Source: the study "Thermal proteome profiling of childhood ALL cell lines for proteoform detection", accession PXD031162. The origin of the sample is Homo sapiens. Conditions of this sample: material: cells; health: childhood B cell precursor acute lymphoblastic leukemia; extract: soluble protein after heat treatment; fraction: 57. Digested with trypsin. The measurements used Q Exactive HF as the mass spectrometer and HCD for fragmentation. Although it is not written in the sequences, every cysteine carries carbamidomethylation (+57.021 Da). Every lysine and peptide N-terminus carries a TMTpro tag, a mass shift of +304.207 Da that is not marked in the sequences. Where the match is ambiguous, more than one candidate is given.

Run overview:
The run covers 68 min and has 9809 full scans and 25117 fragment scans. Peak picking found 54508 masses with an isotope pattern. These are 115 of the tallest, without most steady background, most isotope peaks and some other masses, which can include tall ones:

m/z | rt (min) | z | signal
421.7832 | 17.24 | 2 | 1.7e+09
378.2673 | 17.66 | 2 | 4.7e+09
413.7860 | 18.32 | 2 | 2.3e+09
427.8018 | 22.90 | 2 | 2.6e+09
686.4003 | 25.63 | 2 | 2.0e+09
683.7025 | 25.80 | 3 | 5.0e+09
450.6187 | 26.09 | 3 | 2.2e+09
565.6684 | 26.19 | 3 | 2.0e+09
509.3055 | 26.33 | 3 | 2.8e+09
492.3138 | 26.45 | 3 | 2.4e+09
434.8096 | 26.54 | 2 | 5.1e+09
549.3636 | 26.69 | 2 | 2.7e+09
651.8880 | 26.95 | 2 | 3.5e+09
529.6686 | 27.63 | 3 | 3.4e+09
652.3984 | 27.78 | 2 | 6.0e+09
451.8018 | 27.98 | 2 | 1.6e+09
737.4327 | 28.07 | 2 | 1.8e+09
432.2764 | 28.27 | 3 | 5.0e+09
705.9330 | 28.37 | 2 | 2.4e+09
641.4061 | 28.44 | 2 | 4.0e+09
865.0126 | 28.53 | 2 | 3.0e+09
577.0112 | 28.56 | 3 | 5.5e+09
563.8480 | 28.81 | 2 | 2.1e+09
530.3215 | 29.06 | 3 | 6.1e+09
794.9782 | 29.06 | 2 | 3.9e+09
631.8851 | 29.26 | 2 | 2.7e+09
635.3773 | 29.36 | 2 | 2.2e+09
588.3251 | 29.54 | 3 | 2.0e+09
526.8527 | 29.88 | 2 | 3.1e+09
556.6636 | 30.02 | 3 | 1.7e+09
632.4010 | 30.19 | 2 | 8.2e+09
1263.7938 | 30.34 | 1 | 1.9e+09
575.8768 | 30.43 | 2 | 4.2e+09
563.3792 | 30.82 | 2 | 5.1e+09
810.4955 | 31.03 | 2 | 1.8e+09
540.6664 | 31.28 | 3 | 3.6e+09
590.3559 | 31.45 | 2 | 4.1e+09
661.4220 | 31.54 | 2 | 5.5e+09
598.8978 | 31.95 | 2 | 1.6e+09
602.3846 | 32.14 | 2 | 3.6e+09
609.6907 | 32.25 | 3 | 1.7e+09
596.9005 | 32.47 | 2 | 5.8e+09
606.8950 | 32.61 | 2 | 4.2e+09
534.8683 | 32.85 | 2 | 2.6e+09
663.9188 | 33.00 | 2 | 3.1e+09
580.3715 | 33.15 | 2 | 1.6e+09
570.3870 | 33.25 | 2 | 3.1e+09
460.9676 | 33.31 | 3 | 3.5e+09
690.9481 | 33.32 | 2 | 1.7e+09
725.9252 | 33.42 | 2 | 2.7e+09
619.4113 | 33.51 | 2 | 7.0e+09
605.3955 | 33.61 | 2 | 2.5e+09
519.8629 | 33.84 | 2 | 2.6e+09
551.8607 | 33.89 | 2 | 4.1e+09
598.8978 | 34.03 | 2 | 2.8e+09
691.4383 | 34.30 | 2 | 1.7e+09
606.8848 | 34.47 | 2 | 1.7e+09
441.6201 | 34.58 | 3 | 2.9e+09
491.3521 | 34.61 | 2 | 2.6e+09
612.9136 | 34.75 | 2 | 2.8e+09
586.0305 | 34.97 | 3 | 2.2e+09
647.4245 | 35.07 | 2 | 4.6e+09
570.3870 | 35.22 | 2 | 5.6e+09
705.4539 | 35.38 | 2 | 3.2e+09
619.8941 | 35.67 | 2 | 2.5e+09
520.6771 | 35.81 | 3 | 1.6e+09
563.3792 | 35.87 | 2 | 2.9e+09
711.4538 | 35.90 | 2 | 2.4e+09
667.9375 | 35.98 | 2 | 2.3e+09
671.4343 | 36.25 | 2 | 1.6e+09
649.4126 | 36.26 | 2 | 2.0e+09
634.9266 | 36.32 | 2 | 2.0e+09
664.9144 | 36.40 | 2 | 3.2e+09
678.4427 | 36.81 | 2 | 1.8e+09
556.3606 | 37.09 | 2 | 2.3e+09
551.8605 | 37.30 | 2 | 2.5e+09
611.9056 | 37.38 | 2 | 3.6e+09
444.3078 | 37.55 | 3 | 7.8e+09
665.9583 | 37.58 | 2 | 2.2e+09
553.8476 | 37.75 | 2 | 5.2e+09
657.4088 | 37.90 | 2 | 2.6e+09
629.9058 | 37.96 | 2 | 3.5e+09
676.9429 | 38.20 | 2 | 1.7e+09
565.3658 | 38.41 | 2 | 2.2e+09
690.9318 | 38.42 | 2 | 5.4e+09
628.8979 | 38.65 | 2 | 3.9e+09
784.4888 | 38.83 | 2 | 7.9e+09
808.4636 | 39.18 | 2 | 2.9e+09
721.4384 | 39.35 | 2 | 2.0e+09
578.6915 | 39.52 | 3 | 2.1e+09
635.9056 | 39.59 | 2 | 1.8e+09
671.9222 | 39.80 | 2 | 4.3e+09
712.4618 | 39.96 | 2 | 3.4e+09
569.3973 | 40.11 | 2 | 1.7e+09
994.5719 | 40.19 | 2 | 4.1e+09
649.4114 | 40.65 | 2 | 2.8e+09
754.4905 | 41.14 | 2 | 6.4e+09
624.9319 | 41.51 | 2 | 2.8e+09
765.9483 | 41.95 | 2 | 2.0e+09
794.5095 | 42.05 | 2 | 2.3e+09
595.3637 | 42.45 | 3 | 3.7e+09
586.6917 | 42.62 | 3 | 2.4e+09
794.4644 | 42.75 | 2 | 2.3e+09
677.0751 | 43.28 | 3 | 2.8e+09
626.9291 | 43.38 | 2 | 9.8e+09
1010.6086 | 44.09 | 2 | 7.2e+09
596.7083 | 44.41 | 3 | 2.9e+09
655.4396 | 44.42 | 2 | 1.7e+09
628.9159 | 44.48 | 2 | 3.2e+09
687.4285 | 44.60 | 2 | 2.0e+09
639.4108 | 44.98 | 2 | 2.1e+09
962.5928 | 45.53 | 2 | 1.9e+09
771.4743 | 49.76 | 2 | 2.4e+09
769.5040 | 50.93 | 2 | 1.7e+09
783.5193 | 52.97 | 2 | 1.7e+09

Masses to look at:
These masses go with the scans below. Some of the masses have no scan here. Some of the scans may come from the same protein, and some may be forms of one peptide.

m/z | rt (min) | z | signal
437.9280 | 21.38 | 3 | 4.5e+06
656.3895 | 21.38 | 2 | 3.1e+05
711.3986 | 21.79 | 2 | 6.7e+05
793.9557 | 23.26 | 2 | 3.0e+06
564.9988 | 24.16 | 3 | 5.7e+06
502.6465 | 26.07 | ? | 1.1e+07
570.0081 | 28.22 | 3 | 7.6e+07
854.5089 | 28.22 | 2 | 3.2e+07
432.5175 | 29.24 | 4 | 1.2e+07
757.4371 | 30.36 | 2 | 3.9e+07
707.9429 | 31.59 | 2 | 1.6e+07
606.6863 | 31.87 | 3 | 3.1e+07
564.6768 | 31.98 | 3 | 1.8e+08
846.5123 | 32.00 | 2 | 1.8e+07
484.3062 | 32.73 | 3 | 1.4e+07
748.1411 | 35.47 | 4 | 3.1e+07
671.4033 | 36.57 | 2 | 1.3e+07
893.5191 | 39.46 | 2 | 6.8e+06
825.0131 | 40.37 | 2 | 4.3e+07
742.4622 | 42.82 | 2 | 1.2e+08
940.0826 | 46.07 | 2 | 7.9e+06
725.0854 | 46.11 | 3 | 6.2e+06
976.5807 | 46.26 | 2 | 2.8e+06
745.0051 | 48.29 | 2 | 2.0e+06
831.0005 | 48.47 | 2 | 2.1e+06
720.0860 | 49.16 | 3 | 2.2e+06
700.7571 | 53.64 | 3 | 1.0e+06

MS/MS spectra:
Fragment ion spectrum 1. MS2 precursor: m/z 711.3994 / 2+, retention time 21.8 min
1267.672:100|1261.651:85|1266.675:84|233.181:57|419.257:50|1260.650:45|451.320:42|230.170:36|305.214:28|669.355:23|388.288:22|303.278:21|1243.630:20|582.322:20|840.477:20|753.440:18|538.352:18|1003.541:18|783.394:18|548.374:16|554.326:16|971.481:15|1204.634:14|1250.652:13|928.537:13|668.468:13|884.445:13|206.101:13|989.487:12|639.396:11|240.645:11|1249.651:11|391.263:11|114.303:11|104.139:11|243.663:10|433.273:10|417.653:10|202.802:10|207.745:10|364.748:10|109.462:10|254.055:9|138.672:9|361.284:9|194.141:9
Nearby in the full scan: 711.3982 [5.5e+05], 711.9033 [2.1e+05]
Best match: NYSNTSK
Confidence: 99%
Fragment matches: cleaved tag = 305.214 | a1 = 391.263 | b1 = 419.257 | y1 = 451.320 | y2 = 538.352 | a2 = 554.326 | b2 = 582.322 | y3 = 639.396 | b3 = 669.355 | y4 = 753.440 | b4 = 783.394 | y5 = 840.477 | b5 = 884.445 | b6 = 971.481 | y6 = 1003.541

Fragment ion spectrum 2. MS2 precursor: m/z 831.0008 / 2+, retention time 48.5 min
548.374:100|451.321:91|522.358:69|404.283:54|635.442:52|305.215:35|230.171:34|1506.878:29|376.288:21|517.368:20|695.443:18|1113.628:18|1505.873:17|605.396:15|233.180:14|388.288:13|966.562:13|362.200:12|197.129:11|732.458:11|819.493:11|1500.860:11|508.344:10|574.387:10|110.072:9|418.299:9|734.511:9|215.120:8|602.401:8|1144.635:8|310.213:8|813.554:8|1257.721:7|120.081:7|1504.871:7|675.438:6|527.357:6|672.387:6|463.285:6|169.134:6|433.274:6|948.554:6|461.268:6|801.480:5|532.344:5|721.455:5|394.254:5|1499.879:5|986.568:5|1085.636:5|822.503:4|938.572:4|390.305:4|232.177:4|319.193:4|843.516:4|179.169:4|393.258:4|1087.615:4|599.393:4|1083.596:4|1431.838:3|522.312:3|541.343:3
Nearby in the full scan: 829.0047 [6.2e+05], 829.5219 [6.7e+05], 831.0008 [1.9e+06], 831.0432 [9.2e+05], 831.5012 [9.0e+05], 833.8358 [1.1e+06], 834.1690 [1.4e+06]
Best match: VIGTGSFFPK
Confidence: 99%
Fragment matches: imm. F = 120.081 | cleaved tag = 305.215 | a1 = 376.288 | b1 = 404.283 | y1 = 451.321 | b2 = 517.368 | y2 = 548.374 | b3 = 574.387 | b4 = 675.438 | y3 = 695.443 | b5 = 732.458 | b6-H2O = 801.480 | b6 = 819.493 | b7-H2O = 948.554 | b7 = 966.562 | y6 = 986.568 | a8 = 1085.636 | y7 = 1087.615 | b8 = 1113.628 | y8 = 1144.635 | y9 = 1257.721

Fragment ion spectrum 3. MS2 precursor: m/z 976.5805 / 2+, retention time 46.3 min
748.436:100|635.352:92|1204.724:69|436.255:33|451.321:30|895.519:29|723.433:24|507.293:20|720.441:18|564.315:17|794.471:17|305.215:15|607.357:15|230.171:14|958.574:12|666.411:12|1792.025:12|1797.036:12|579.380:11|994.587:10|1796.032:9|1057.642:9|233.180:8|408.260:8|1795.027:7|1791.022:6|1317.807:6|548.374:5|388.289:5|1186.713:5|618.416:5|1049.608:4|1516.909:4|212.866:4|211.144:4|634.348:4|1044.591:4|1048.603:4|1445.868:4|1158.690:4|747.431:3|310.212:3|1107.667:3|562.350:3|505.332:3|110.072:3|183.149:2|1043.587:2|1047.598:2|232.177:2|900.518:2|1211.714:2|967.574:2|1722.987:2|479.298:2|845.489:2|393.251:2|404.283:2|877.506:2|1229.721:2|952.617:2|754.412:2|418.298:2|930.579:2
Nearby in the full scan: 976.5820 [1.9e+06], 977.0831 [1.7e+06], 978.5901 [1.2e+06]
Best match: MAGAIPLVTAGSQK
Confidence: 99%
Fragment matches: internal IP-CO = 183.149 | internal IP = 211.144 | cleaved tag = 305.215 | internal PLV = 310.212 | a1 = 408.260 | b1 = 436.255 | y1 = 451.321 | a2 = 479.298 | b2 = 507.293 | y2-NH3 = 562.350 | b3 = 564.315 | y2 = 579.380 | a4 = 607.357 | b4 = 635.352 | y3 = 666.411 | a5 = 720.441 | y4 = 723.433 | b5 = 748.436 | y5 = 794.471 | b6 = 845.489 | y6-H2O = 877.506 | y6 = 895.519 | a7 = 930.579 | b7 = 958.574 | prec-H2O++ = 967.574 | y7 = 994.587 | b8 = 1057.642 | y8 = 1107.667 | b9 = 1158.690 | y9-H2O = 1186.713 | y9 = 1204.724 | b10-H2O = 1211.714 | b10 = 1229.721 | y10 = 1317.807 | y12 = 1445.868 | y13 = 1516.909

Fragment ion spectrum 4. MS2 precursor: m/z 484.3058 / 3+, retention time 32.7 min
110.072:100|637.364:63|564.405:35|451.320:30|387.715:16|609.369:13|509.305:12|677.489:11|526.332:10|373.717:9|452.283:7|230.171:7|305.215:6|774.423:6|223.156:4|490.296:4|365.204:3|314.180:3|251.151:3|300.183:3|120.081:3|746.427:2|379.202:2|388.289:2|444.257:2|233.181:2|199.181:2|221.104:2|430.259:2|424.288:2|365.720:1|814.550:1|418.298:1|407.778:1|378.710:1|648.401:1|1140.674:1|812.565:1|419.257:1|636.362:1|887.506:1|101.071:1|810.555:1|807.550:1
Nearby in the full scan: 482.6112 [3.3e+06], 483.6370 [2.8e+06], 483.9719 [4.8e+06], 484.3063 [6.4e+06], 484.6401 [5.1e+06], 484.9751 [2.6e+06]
Best match: FGQHLIK
Confidence: 90%
Fragment matches: imm. Q = 101.071 | imm. H = 110.072 | imm. F = 120.081 | internal HL-CO = 223.156 | internal HL = 251.151 | cleaved tag = 305.215 | b4-H2O++ = 378.710 | b4-NH3++ = 379.202 | b4++ = 387.715 | y4++ = 407.778 | a1 = 424.288 | b5++ = 444.257 | y1 = 451.320 | b1 = 452.283 | b2 = 509.305 | y2 = 564.405 | a3 = 609.369 | b3 = 637.364 | y3 = 677.489 | a4 = 746.427 | b4 = 774.423 | y4 = 814.550 | b5 = 887.506

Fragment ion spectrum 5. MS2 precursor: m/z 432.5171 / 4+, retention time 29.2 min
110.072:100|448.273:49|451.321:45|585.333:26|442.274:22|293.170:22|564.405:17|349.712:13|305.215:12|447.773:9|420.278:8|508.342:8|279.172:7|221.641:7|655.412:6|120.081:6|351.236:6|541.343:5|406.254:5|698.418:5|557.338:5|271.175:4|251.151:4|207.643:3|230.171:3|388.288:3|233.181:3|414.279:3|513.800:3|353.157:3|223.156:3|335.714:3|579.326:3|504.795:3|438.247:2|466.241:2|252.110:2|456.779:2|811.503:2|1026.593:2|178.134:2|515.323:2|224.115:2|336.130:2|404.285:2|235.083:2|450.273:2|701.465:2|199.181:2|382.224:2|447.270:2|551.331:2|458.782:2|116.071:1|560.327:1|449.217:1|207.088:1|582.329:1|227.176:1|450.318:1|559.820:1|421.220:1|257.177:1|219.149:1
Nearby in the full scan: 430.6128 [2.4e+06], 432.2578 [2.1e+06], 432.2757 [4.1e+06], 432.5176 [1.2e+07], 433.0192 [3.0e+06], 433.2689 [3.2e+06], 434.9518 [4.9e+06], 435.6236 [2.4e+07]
Best match: E[Methyl]HLLTNHLK
Confidence: 90%
Fragment matches: imm. H = 110.072 | internal LL-CO = 199.181 | internal HL-CO = 223.156 | internal NH-CO = 224.115 | internal LL = 227.176 | internal HL = 251.151 | internal NH = 252.110 | b2++ = 293.170 | cleaved tag = 305.215 | b3++ = 349.712 | y3++ = 351.236 | internal TNH = 353.157 | b4++ = 406.254 | a1 = 420.278 | b5-H2O++ = 447.773 | b1 = 448.273 | y5-NH3++ = 450.273 | y1 = 451.321 | b5++ = 456.779 | y5++ = 458.782 | internal LTNH = 466.241 | b6-H2O++ = 504.795 | b6++ = 513.800 | y6++ = 515.323 | a2 = 557.338 | y2 = 564.405 | b7++ = 582.329 | b2 = 585.333 | b3 = 698.418 | y3 = 701.465 | b4 = 811.503 | b6 = 1026.593

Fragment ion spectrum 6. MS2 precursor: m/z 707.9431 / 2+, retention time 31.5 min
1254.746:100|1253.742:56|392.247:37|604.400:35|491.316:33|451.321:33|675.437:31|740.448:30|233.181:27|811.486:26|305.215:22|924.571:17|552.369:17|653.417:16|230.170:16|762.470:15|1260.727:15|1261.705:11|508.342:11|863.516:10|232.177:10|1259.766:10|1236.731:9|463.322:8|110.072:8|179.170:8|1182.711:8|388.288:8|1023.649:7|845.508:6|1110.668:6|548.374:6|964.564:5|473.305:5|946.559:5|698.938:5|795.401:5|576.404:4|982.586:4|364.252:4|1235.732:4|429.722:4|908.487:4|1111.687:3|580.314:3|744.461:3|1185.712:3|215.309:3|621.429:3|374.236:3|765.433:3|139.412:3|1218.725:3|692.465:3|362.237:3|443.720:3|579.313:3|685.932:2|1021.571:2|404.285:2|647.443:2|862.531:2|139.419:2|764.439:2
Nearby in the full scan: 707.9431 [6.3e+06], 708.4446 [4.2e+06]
Best match: SVLASTTK
Confidence: 99%
Fragment matches: cleaved tag = 305.215 | a1 = 364.252 | b1 = 392.247 | y1 = 451.321 | a2 = 463.322 | b2-H2O = 473.305 | b2 = 491.316 | y2 = 552.369 | a3 = 576.404 | b3 = 604.400 | a4 = 647.443 | y3 = 653.417 | b4 = 675.437 | prec-H2O++ = 698.938 | y4 = 740.448 | b5-H2O = 744.461 | b5 = 762.470 | y5 = 811.486 | b6-H2O = 845.508 | b6 = 863.516 | y6 = 924.571 | b7-H2O = 946.559 | b7 = 964.564
Likely interfering peptide: SMNSALGK (2+, m/z 708.41): y2 = 508.342 | y3 = 621.429 | y4 = 692.465 | b5 = 795.401 | b6 = 908.487

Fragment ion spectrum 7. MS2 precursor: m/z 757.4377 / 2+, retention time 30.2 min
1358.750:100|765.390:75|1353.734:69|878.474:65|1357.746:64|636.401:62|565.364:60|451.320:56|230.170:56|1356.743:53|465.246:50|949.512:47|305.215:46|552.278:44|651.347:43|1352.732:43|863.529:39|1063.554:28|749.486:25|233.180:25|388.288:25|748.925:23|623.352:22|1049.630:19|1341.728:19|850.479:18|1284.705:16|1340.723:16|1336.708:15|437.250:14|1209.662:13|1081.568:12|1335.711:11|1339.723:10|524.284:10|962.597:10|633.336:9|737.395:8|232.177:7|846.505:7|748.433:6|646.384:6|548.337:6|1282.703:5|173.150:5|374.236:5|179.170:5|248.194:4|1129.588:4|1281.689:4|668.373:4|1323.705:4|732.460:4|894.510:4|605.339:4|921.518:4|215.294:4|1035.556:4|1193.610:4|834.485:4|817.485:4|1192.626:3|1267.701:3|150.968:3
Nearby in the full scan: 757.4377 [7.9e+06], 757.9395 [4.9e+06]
Best match: CSVNLANK
Confidence: 99%
Fragment matches: cleaved tag = 305.215 | a1 = 437.250 | y1 = 451.320 | b1 = 465.246 | a2 = 524.284 | y2-NH3 = 548.337 | b2 = 552.278 | y2 = 565.364 | a3 = 623.352 | b3-H2O = 633.336 | y3 = 636.401 | b3 = 651.347 | y4-NH3 = 732.460 | a4 = 737.395 | prec-H2O++ = 748.433 | prec-NH3++ = 748.925 | y4 = 749.486 | b4 = 765.390 | y5-NH3 = 846.505 | a5 = 850.479 | y5 = 863.529 | b5 = 878.474 | a6 = 921.518 | b6 = 949.512 | y6 = 962.597 | a7 = 1035.556 | y7 = 1049.630 | b7 = 1063.554

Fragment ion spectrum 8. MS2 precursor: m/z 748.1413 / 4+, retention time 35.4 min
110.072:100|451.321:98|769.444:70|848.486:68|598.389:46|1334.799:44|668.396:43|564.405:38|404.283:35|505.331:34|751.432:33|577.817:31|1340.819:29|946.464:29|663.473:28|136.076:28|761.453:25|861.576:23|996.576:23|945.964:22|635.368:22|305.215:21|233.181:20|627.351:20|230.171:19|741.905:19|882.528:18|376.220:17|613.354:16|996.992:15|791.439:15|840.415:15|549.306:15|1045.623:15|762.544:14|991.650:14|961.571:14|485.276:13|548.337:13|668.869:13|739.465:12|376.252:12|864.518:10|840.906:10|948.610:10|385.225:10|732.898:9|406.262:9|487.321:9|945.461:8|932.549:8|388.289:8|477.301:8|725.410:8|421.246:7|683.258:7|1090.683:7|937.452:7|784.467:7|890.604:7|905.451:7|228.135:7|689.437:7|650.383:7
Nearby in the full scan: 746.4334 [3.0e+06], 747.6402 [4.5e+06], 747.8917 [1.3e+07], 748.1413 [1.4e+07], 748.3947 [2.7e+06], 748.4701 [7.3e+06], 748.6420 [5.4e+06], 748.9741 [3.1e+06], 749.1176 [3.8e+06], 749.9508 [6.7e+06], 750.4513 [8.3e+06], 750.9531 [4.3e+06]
Best match: VTYTINPSSHCNPNHLSYFK selected as M+2
Confidence: 95%
Fragment matches: imm. H = 110.072 | imm. Y = 136.076 | internal IN = 228.135 | cleaved tag = 305.215 | b1 = 404.283 | y1 = 451.321 | b2-H2O = 487.321 | b2 = 505.331 | y2 = 598.389 | b3-H2O = 650.383 | b3 = 668.396 | internal PSSHCN = 683.258 | b4-H2O = 751.432 | y3 = 761.453 | b4 = 769.444 | y4 = 848.486 | b5-H2O = 864.518 | b5 = 882.528 | b14++ = 945.461 | b14++ isotope = 945.964 | b14++ 2nd isotope = 946.464 | y5 = 961.571 | b6 = 996.576

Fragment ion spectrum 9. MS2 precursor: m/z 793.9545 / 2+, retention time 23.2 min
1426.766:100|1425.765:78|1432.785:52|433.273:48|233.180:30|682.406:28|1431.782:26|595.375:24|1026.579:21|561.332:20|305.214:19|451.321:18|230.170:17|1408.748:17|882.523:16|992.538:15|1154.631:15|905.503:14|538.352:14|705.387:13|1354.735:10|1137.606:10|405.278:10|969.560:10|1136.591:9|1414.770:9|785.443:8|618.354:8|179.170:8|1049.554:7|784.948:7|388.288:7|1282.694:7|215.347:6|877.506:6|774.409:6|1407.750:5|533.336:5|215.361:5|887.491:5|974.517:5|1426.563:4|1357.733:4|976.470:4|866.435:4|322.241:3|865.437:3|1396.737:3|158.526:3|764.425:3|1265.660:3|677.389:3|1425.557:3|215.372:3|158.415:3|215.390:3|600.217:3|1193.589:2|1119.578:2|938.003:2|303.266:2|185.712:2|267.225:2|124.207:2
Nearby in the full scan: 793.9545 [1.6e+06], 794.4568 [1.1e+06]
Best match: QQGSSLSGSK
Confidence: 99%
Fragment matches: cleaved tag = 305.214 | a1 = 405.278 | b1 = 433.273 | y1 = 451.321 | a2 = 533.336 | y2 = 538.352 | b2 = 561.332 | y3 = 595.375 | b3 = 618.354 | a4 = 677.389 | y4 = 682.406 | b4 = 705.387 | b5-H2O = 774.409 | prec-H2O++ = 784.948 | prec-NH3++ = 785.443 | a6 = 877.506 | y6 = 882.523 | b6-H2O = 887.491 | b6 = 905.503 | y7 = 969.560 | b7-H2O = 974.517 | b7 = 992.538 | y8 = 1026.579 | b8 = 1049.554 | b9 = 1136.591 | y9-NH3 = 1137.606 | y9 = 1154.631

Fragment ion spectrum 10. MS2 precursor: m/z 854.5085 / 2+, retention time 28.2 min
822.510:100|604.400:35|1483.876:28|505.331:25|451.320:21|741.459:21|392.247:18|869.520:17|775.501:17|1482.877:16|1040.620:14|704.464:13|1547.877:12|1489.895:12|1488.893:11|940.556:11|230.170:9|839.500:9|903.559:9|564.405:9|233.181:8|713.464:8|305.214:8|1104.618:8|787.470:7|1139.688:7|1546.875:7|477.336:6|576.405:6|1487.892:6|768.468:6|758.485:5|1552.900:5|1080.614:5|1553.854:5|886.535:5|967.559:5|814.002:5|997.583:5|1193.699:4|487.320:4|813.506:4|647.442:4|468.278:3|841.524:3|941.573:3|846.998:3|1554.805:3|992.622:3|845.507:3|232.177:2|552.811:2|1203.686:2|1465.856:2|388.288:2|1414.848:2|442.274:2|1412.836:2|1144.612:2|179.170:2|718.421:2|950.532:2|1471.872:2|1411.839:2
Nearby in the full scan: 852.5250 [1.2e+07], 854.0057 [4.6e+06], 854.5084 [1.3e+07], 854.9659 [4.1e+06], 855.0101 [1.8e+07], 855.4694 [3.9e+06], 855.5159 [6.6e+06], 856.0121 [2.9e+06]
Best match: SIVHQAGM[Oxidation]LK
Confidence: 99%
Fragment matches: cleaved tag = 305.214 | b1 = 392.247 | y1 = 451.320 | a2 = 477.336 | b2-H2O = 487.320 | b2 = 505.331 | y7++ = 552.811 | y2 = 564.405 | a3 = 576.405 | b3 = 604.400 | y3-CH4SO = 647.442 | y4-CH4SO = 704.464 | a4 = 713.464 | b4 = 741.459 | y4 = 768.468 | y5-CH4SO = 775.501 | prec-CH4SO++ = 822.510 | y5 = 839.500 | a5 = 841.524 | prec-H2O++ = 845.507 | b5 = 869.520 | y6-CH4SO = 903.559 | b6 = 940.556 | y6-NH3 = 950.532 | y6 = 967.559 | b7 = 997.583 | y7-CH4SO = 1040.620 | b8-CH4SO = 1080.614 | y7 = 1104.618 | y8-CH4SO = 1139.688 | b8 = 1144.612 | b9-CH4SO = 1193.699 | y8 = 1203.686

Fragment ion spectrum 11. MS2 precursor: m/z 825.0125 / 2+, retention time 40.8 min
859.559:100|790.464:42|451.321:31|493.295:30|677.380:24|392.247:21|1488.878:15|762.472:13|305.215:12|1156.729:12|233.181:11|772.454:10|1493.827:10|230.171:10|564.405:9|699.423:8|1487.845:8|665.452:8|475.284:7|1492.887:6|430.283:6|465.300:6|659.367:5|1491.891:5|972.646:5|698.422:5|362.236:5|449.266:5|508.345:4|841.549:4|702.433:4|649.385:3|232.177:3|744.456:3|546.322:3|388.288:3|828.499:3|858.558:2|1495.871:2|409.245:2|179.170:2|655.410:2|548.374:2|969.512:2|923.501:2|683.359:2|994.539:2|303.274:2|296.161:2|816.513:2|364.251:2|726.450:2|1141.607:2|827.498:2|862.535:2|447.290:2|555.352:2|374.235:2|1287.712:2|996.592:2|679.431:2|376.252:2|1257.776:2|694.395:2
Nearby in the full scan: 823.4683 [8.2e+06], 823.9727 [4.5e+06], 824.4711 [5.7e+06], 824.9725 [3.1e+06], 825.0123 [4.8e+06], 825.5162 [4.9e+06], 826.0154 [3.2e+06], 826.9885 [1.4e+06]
Best match: STPSLPPTLK
Confidence: 99%
Fragment matches: internal PPT = 296.161 | cleaved tag = 305.215 | a1 = 364.251 | b1 = 392.247 | internal LPPT = 409.245 | y5++ = 430.283 | y1 = 451.321 | a2 = 465.300 | b2-H2O = 475.284 | b2 = 493.295 | y2 = 564.405 | a4 = 649.385 | b4-H2O = 659.367 | y3 = 665.452 | b4 = 677.380 | a5 = 762.472 | b5-H2O = 772.454 | b5 = 790.464 | y5-H2O = 841.549 | y5 = 859.559 | y6 = 972.646 | y8 = 1156.729 | y9 = 1257.776

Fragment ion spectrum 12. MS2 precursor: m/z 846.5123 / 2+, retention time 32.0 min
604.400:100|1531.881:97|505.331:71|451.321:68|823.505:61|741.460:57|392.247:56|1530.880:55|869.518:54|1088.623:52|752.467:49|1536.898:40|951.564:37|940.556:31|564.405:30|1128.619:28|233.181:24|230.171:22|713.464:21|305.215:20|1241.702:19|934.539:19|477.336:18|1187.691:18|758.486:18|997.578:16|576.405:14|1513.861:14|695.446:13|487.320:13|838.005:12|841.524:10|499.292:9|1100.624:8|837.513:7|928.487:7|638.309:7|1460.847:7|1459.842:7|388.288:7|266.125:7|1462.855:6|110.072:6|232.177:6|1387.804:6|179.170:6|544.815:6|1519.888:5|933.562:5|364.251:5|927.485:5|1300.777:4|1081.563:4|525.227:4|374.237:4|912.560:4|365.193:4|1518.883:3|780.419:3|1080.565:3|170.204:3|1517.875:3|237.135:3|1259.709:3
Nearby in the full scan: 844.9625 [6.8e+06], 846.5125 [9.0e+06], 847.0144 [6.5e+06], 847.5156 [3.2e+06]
Against scan 10, the neutral mass is about 15.99 Da lighter. Shared peaks include that scan's b2, b3, b4, b5, b6, b7, y1 and y2. Shifted by that mass: scan 10's b8 to 1128.619, y4 to 752.467, y5 to 823.505, y6 to 951.564, y7 to 1088.623.
Best match: SIVHQAGMLK
Confidence: 99%
Fragment matches: imm. H = 110.072 | internal VH = 237.135 | internal HQ = 266.125 | cleaved tag = 305.215 | a1 = 364.251 | internal VHQ = 365.193 | b1 = 392.247 | y1 = 451.321 | a2 = 477.336 | b2-H2O = 487.320 | b7++ = 499.292 | b2 = 505.331 | y7++ = 544.815 | y2 = 564.405 | a3 = 576.405 | b3 = 604.400 | y3 = 695.446 | a4 = 713.464 | b4 = 741.460 | y4 = 752.467 | y5 = 823.505 | prec-H2O++ = 837.513 | prec-NH3++ = 838.005 | a5 = 841.524 | b5 = 869.518 | a6 = 912.560 | y6-NH3 = 934.539 | b6 = 940.556 | y6 = 951.564 | b7 = 997.578 | y7 = 1088.623 | a8 = 1100.624 | b8 = 1128.619 | y8 = 1187.691 | b9 = 1241.702 | y9 = 1300.777

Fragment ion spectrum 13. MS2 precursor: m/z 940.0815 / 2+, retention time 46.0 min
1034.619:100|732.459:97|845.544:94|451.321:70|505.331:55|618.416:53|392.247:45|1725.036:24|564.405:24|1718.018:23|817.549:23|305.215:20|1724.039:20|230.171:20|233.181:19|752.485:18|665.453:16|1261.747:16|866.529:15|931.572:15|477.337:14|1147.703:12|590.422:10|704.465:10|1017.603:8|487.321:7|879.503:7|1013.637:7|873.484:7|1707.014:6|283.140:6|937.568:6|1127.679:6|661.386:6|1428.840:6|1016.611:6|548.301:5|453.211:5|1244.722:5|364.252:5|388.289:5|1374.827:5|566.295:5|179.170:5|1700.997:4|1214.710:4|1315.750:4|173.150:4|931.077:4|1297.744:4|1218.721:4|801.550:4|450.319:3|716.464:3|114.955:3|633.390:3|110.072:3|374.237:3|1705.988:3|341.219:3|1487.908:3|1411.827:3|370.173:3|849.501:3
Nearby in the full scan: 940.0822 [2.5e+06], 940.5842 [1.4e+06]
Best match: SLINLPANSTIK
Confidence: 99%
Fragment matches: internal PAN = 283.140 | cleaved tag = 305.215 | internal LIN = 341.219 | a1 = 364.252 | internal PANS = 370.173 | b1 = 392.247 | y1 = 451.321 | a2 = 477.337 | b2-H2O = 487.321 | b2 = 505.331 | y2 = 564.405 | a3 = 590.422 | b3 = 618.416 | y3 = 665.453 | a4 = 704.465 | b4 = 732.459 | y4 = 752.485 | a5 = 817.549 | b5 = 845.544 | y5-NH3 = 849.501 | y5 = 866.529 | prec-H2O++ = 931.077 | prec-NH3++ = 931.572 | y6 = 937.568 | b7 = 1013.637 | y7-H2O = 1016.611 | y7 = 1034.619 | b8 = 1127.679 | y8 = 1147.703 | b9 = 1214.710 | y9-NH3 = 1244.722 | y9 = 1261.747 | b10-H2O = 1297.744 | b10 = 1315.750 | y10 = 1374.827 | b11-NH3 = 1411.827 | b11 = 1428.840 | y11 = 1487.908

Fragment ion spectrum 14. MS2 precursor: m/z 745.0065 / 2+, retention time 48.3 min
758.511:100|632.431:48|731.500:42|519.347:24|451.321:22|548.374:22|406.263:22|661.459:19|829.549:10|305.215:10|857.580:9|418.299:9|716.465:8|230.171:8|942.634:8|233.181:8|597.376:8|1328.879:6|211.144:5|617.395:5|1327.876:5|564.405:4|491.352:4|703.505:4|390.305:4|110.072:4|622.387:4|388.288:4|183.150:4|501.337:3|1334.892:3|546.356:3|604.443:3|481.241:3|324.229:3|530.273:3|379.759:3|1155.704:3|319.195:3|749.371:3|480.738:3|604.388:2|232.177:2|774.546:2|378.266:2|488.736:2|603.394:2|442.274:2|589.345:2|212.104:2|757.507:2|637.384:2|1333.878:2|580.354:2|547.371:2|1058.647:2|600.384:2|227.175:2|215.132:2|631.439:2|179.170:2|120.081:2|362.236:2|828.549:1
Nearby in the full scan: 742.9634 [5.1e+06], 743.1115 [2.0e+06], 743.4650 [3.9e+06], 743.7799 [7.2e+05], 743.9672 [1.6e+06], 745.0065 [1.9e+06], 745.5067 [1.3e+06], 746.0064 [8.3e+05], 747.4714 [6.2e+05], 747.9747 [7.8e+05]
Best match: TIIVPPLK
Confidence: 95%
Fragment matches: internal PL-CO = 183.150 | internal PL = 211.144 | internal II = 227.175 | cleaved tag = 305.215 | a1 = 378.266 | y4++ = 379.759 | b1 = 406.263 | y1 = 451.321 | a2 = 491.352 | b2-H2O = 501.337 | b2 = 519.347 | y2 = 564.405 | b3 = 632.431 | y3 = 661.459 | a4 = 703.505 | b4 = 731.500 | y4 = 758.511 | b5 = 828.549 | y5 = 857.580

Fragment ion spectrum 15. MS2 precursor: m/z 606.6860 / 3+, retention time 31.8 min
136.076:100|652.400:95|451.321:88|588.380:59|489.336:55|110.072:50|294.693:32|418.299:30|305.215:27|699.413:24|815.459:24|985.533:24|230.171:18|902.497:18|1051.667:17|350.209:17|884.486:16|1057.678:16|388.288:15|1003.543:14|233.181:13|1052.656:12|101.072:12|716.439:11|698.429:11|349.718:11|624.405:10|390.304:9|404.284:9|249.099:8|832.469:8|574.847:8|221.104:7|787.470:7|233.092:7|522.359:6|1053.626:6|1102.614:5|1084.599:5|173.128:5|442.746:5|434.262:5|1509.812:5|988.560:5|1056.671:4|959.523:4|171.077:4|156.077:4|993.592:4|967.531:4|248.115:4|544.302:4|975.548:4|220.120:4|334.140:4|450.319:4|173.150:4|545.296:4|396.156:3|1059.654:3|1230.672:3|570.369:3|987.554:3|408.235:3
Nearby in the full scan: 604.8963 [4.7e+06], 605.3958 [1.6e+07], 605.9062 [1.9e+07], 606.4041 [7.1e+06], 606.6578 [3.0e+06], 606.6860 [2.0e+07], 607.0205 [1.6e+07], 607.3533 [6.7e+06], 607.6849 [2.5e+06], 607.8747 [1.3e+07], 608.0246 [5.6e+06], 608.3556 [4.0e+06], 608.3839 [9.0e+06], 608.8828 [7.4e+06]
Best match: LAYYSTVQHK
Confidence: 99%
Fragment matches: imm. Q = 101.072 | imm. H = 110.072 | imm. Y = 136.076 | y2++ = 294.693 | cleaved tag = 305.215 | y3-NH3++ = 350.209 | a1 = 390.304 | b1 = 418.299 | y1 = 451.321 | b2 = 489.336 | y2-H2O = 570.369 | y2 = 588.380 | a3 = 624.405 | b3 = 652.400 | y3-H2O = 698.429 | y3-NH3 = 699.413 | y3 = 716.439 | a4 = 787.470 | b4 = 815.459 | b5-H2O = 884.486 | b5 = 902.497 | a6 = 975.548 | b6-H2O = 985.533 | b6 = 1003.543 | b7-H2O = 1084.599 | b7 = 1102.614 | b8 = 1230.672

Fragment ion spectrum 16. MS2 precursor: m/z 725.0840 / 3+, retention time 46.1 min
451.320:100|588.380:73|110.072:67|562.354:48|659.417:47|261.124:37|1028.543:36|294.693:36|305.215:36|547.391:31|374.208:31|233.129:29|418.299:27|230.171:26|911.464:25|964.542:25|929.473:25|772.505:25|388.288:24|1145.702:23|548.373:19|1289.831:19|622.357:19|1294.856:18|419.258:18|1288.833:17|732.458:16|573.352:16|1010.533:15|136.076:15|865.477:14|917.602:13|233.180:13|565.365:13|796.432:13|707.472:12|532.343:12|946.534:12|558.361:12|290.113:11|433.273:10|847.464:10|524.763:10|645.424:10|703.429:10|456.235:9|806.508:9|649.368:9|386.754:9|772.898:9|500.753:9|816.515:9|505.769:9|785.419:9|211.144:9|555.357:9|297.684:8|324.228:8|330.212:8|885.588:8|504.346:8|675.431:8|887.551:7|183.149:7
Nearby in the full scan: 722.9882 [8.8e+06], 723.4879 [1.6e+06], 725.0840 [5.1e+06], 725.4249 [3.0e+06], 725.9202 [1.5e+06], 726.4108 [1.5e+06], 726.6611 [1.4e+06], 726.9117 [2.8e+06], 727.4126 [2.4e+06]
Best match: M[Oxidation]GIYGSVPYLLAHK
Confidence: 99%
Fragment matches: imm. H = 110.072 | imm. Y = 136.076 | internal PY-CO = 233.129 | internal PY = 261.124 | y2++ = 294.693 | cleaved tag = 305.215 | y3++ = 330.212 | internal PYL = 374.208 | y4++ = 386.754 | y1 = 451.320 | b3-CH4SO = 558.361 | y7++ = 573.352 | y2 = 588.380 | b3 = 622.357 | y3 = 659.417 | y4 = 772.505 | b4 = 785.419 | b6-CH4SO = 865.477 | y5 = 885.588 | b6-H2O = 911.464 | b6 = 929.473 | b7-CH4SO = 964.542 | b7-H2O = 1010.533 | b7 = 1028.543 | y7 = 1145.702

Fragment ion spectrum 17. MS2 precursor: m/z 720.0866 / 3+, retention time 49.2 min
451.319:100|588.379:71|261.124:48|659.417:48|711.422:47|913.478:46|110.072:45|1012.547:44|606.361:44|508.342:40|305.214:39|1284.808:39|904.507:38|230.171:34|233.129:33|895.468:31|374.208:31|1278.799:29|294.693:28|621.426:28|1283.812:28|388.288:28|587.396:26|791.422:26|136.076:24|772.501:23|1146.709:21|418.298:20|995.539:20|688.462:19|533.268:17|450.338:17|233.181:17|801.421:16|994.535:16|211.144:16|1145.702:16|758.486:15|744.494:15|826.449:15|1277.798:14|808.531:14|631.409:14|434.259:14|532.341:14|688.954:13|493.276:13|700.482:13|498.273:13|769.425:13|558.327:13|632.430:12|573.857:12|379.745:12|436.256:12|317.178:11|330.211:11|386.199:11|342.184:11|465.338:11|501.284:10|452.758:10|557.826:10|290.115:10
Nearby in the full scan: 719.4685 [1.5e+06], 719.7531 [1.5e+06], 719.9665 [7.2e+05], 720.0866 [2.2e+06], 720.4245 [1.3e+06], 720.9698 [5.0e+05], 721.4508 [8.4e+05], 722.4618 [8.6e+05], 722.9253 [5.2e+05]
Best match: MGIYGSVPYLLAHK selected as M+1
Confidence: 99%
Fragment matches: imm. H = 110.072 | imm. Y = 136.076 | y2++ = 294.693 | cleaved tag = 305.214 | y3++ = 330.211 | internal PYL = 374.208 | b1 = 436.256 | y1 = 451.319 | b2 = 493.276 | internal PYLLA = 558.327 | y2 = 588.379 | b3 = 606.361 | y3 = 659.417 | b4 = 769.425 | y4 = 772.501 | b5 = 826.449 | b6-H2O = 895.468 | b6 = 913.478 | b7-H2O = 994.535 | b7-H2O isotope = 995.539 | b7 = 1012.547 | y7 = 1145.702 | y7 isotope = 1146.709

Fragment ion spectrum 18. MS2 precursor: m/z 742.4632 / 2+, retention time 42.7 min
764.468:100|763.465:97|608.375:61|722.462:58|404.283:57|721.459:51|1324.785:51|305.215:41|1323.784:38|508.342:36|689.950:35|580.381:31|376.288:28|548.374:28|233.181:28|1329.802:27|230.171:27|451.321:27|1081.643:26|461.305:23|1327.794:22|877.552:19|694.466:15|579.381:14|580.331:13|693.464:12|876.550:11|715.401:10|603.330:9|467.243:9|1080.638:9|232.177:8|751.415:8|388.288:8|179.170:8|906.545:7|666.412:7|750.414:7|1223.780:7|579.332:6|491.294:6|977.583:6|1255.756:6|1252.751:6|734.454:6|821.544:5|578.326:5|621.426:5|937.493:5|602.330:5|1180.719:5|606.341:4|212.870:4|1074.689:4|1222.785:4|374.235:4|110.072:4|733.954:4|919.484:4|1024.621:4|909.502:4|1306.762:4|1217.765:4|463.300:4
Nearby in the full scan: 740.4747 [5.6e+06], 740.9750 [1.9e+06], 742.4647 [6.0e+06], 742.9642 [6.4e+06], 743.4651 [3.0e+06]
Best match: VGFLPSAGK
Confidence: 99%
Fragment matches: cleaved tag = 305.215 | a1 = 376.288 | b1 = 404.283 | y1 = 451.321 | b2 = 461.305 | y2 = 508.342 | y3 = 579.381 | a3 = 580.381 | b3 = 608.375 | y4 = 666.412 | a4 = 693.464 | b4 = 721.459 | prec-NH3++ = 733.954 | prec-NH3++ isotope = 734.454 | y5 = 763.465 | y6 = 876.550 | y8 = 1080.638

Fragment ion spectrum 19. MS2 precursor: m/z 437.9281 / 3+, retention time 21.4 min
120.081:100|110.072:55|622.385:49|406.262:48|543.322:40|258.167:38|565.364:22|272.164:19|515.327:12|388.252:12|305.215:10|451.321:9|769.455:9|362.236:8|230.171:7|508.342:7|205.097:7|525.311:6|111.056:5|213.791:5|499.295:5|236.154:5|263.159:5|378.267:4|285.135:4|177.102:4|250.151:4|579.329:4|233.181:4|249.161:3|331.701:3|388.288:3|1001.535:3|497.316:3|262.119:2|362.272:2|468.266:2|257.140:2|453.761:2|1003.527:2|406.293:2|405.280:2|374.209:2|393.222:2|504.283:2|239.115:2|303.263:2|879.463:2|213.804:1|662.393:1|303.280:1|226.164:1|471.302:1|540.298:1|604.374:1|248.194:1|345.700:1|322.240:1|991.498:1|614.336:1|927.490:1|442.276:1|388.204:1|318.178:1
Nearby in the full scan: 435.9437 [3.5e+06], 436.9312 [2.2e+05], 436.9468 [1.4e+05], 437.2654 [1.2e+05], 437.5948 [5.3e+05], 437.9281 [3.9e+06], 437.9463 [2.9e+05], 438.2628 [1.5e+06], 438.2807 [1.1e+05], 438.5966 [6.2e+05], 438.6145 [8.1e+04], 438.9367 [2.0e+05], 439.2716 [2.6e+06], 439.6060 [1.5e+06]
Best match: THFGGGK
Confidence: 99%
Fragment matches: imm. H = 110.072 | imm. F = 120.081 | internal FG-CO = 177.102 | internal FG = 205.097 | y1++ = 226.164 | internal HF-CO = 257.140 | internal FGG = 262.119 | b2-H2O++ = 263.159 | b2++ = 272.164 | internal HF = 285.135 | cleaved tag = 305.215 | b3++ = 345.700 | b4++ = 374.209 | a1 = 378.267 | b1 = 406.262 | y1 = 451.321 | y6++ = 453.761 | y2 = 508.342 | a2 = 515.327 | b2-H2O = 525.311 | b2 = 543.322 | y3 = 565.364 | y4-H2O = 604.374 | y4 = 622.385 | a3 = 662.393 | y5 = 769.455

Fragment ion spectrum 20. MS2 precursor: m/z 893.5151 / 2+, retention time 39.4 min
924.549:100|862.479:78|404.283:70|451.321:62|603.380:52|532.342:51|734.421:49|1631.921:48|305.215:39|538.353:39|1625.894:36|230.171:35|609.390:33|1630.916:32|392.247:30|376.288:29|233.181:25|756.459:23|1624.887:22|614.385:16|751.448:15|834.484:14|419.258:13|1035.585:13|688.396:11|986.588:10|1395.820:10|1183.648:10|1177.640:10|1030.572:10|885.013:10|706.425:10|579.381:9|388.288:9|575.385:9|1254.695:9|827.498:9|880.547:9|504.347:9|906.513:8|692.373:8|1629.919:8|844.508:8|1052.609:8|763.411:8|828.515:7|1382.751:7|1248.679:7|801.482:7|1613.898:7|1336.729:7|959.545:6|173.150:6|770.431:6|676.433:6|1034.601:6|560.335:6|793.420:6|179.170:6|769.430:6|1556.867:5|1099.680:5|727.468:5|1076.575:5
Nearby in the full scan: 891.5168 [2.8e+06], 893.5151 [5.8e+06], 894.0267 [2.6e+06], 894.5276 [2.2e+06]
Best match: VQAMQPAFASK
Confidence: 99%
Fragment matches: cleaved tag = 305.215 | a1 = 376.288 | b1 = 404.283 | y1 = 451.321 | a2 = 504.347 | b2 = 532.342 | y2 = 538.353 | a3 = 575.385 | b3 = 603.380 | y3 = 609.390 | a4 = 706.425 | b4 = 734.421 | y4 = 756.459 | y5 = 827.498 | a5 = 834.484 | b5 = 862.479 | y6 = 924.549 | b7 = 1030.572 | y7-H2O = 1034.601 | y7-NH3 = 1035.585 | y7 = 1052.609 | b8 = 1177.640 | y8 = 1183.648 | b9 = 1248.679 | y9 = 1254.695 | y10 = 1382.751

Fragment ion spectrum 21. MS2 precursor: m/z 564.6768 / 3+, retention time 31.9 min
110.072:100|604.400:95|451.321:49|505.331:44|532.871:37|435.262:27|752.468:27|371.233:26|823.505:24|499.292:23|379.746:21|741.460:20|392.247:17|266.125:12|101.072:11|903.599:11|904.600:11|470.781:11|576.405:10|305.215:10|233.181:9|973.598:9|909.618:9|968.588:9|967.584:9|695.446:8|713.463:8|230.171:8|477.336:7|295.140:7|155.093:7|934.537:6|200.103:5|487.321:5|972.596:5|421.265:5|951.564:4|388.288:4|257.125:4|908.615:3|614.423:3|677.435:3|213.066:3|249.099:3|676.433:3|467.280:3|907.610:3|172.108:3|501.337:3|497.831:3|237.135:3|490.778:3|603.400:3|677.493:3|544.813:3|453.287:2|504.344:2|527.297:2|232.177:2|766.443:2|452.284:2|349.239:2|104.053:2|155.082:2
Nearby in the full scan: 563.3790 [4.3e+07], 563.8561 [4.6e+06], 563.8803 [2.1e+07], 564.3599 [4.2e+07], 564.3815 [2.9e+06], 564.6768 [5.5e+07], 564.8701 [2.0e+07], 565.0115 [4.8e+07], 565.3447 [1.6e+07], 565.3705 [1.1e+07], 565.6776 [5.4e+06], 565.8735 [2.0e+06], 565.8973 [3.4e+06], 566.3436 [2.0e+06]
The same neutral mass as scan 12, in a different charge state and at about the same time. Recurring here: that scan's b4, b7++, y1, y3, y4, y5, y6 and y7++.
Best match: SIVHQAGMLK
Confidence: 99%
Fragment matches: imm. Q = 101.072 | imm. M = 104.053 | imm. H = 110.072 | internal QA-CO = 172.108 | internal QA = 200.103 | internal VH = 237.135 | internal QAG = 257.125 | internal HQ = 266.125 | cleaved tag = 305.215 | b4++ = 371.233 | b1 = 392.247 | b5++ = 435.262 | y1 = 451.321 | b6++ = 470.781 | a2 = 477.336 | b2-H2O = 487.321 | b7-NH3++ = 490.778 | b7++ = 499.292 | b2 = 505.331 | y7++ = 544.813 | a3 = 576.405 | b3 = 604.400 | y3-H2O = 677.435 | y3 = 695.446 | a4 = 713.463 | b4 = 741.460 | y4 = 752.468 | y5 = 823.505 | y6-NH3 = 934.537 | y6 = 951.564

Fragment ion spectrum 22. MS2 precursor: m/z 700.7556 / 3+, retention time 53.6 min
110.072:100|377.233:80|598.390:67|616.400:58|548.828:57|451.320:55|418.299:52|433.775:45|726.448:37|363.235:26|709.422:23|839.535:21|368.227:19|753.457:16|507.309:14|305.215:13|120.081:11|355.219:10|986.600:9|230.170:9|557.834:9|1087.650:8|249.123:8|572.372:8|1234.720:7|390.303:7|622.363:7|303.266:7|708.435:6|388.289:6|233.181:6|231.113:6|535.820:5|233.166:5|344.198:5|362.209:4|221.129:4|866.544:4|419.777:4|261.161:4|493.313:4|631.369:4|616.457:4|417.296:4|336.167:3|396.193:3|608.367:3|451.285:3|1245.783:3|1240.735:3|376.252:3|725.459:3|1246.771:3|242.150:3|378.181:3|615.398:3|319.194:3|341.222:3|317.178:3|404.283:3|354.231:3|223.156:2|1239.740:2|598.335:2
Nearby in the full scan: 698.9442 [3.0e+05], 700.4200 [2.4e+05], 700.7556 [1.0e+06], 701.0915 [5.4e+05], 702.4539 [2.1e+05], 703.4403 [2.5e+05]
Best match: IPTHLFTFIQFK
Confidence: 99%
Fragment matches: imm. H = 110.072 | imm. F = 120.081 | internal FT-CO = 221.129 | internal FT-H2O = 231.113 | internal LF-CO = 233.166 | internal IQ = 242.150 | internal FT = 249.123 | internal LF = 261.161 | cleaved tag = 305.215 | internal PTH = 336.167 | internal LFT-H2O = 344.198 | internal LFT = 362.209 | b4-H2O++ = 368.227 | b4++ = 377.233 | internal FTF-H2O = 378.181 | a1 = 390.303 | internal FTF = 396.193 | b1 = 418.299 | b5++ = 433.775 | y1 = 451.320 | b6++ = 507.309 | y6-NH3++ = 535.820 | b7-H2O++ = 548.828 | b7++ = 557.834 | y2 = 598.390 | b3 = 616.400 | b8-H2O++ = 622.363 | b8++ = 631.369 | y3-H2O = 708.435 | y3-NH3 = 709.422 | y3 = 726.448 | b4 = 753.457 | y4 = 839.535 | b5 = 866.544 | y5 = 986.600 | y6 = 1087.650 | y7 = 1234.720

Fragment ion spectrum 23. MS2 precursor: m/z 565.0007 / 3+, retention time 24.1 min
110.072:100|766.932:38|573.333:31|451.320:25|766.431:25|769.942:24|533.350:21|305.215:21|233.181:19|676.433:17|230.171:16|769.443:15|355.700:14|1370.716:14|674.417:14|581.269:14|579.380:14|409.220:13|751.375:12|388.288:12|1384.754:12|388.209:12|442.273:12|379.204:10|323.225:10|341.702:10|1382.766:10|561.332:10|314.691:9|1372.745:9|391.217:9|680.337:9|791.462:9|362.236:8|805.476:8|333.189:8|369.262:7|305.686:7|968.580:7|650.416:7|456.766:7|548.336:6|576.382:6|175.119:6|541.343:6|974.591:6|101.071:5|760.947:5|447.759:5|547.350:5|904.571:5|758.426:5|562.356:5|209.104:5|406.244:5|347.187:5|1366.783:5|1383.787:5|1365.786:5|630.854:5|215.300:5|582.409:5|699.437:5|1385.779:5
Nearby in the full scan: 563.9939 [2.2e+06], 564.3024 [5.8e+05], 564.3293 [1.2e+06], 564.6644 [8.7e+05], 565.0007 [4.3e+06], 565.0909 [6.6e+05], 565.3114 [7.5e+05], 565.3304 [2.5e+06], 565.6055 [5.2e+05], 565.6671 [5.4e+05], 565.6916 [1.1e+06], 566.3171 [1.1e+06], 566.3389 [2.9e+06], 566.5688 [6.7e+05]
Best match: HVSM[Oxidation]LQPQK selected as M+1
Confidence: 98%
Fragment matches: imm. Q = 101.071 | imm. H = 110.072 | cleaved tag = 305.215 | b3-H2O++ = 305.686 | b3++ = 314.691 | b4-H2O++ = 379.204 | b4++ = 388.209 | b1 = 442.273 | y1 = 451.320 | b2 = 541.343 | y2-NH3 = 562.356 | y2 = 579.380 | y3 = 676.433

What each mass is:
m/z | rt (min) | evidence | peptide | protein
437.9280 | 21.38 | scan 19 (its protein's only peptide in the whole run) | THFGGGK | RPS24 (rests on one peptide)
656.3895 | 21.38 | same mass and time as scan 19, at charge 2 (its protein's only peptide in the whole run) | THFGGGK | RPS24 (rests on one peptide)
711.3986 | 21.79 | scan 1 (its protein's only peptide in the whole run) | NYSNTSK | ANAPC4 (rests on one peptide)
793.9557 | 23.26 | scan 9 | QQGSSLSGSK | GIT2
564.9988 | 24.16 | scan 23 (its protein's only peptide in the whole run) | HVSM[Oxidation]LQPQK selected as M+1 | USP4 (rests on one peptide)
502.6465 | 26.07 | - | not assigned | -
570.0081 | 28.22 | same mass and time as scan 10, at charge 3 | SIVHQAGM[Oxidation]LK | ARPC2
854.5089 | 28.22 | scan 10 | SIVHQAGM[Oxidation]LK | ARPC2
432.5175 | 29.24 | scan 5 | E[Methyl]HLLTNHLK | RO60
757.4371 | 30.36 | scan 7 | CSVNLANK | FHL1 (or a close relative)
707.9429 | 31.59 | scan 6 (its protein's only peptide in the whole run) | SVLASTTK | MIDEAS (rests on one peptide)
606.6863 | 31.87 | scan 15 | LAYYSTVQHK | PANK4
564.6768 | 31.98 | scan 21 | SIVHQAGMLK | ARPC2
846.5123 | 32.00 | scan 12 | SIVHQAGMLK | ARPC2
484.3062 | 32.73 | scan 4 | FGQHLIK | -
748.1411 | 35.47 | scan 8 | VTYTINPSSHCNPNHLSYFK selected as M+2 | HUWE1
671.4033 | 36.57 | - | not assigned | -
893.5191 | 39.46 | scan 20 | VQAMQPAFASK | UBR5
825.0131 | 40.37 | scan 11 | STPSLPPTLK | APEH
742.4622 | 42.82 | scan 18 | VGFLPSAGK | APEH
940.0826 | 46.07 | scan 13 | SLINLPANSTIK | UBR5
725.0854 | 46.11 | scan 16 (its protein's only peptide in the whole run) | M[Oxidation]GIYGSVPYLLAHK | GANC (rests on one peptide)
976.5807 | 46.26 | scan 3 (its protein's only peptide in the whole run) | MAGAIPLVTAGSQK | TP53I3 (rests on one peptide)
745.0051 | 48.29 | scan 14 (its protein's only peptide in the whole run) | TIIVPPLK | HIPK1 (or a close relative) (rests on one peptide)
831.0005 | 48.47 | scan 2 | VIGTGSFFPK | FHL1 (or a close relative)
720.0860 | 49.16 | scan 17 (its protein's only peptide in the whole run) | MGIYGSVPYLLAHK selected as M+1 | GANC (rests on one peptide)
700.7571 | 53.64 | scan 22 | IPTHLFTFIQFK | RO60

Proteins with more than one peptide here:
- Scans 2 and 7: 2 peptides of Isoform 1 of Four and a half LIM domains protein 1 (FHL1, Q13642-1). These scans cover residues 135-144 and 255-262 of its 280 residues. Each could also come from a close relative.
- Scans 5 and 22: 2 peptides of RNA-binding protein RO60 (RO60, P10155). These scans cover residues 121-132 and 256-264 of its 538 residues.
- Scans 11 and 18: 2 peptides of Acylamino-acid-releasing enzyme (APEH, P13798). These scans cover residues 425-443 of its 732 residues.
- Scans 13 and 20: 2 peptides of E3 ubiquitin-protein ligase UBR5 (UBR5, O95071). These scans cover residues 850-861 and 2405-2415 of its 2799 residues.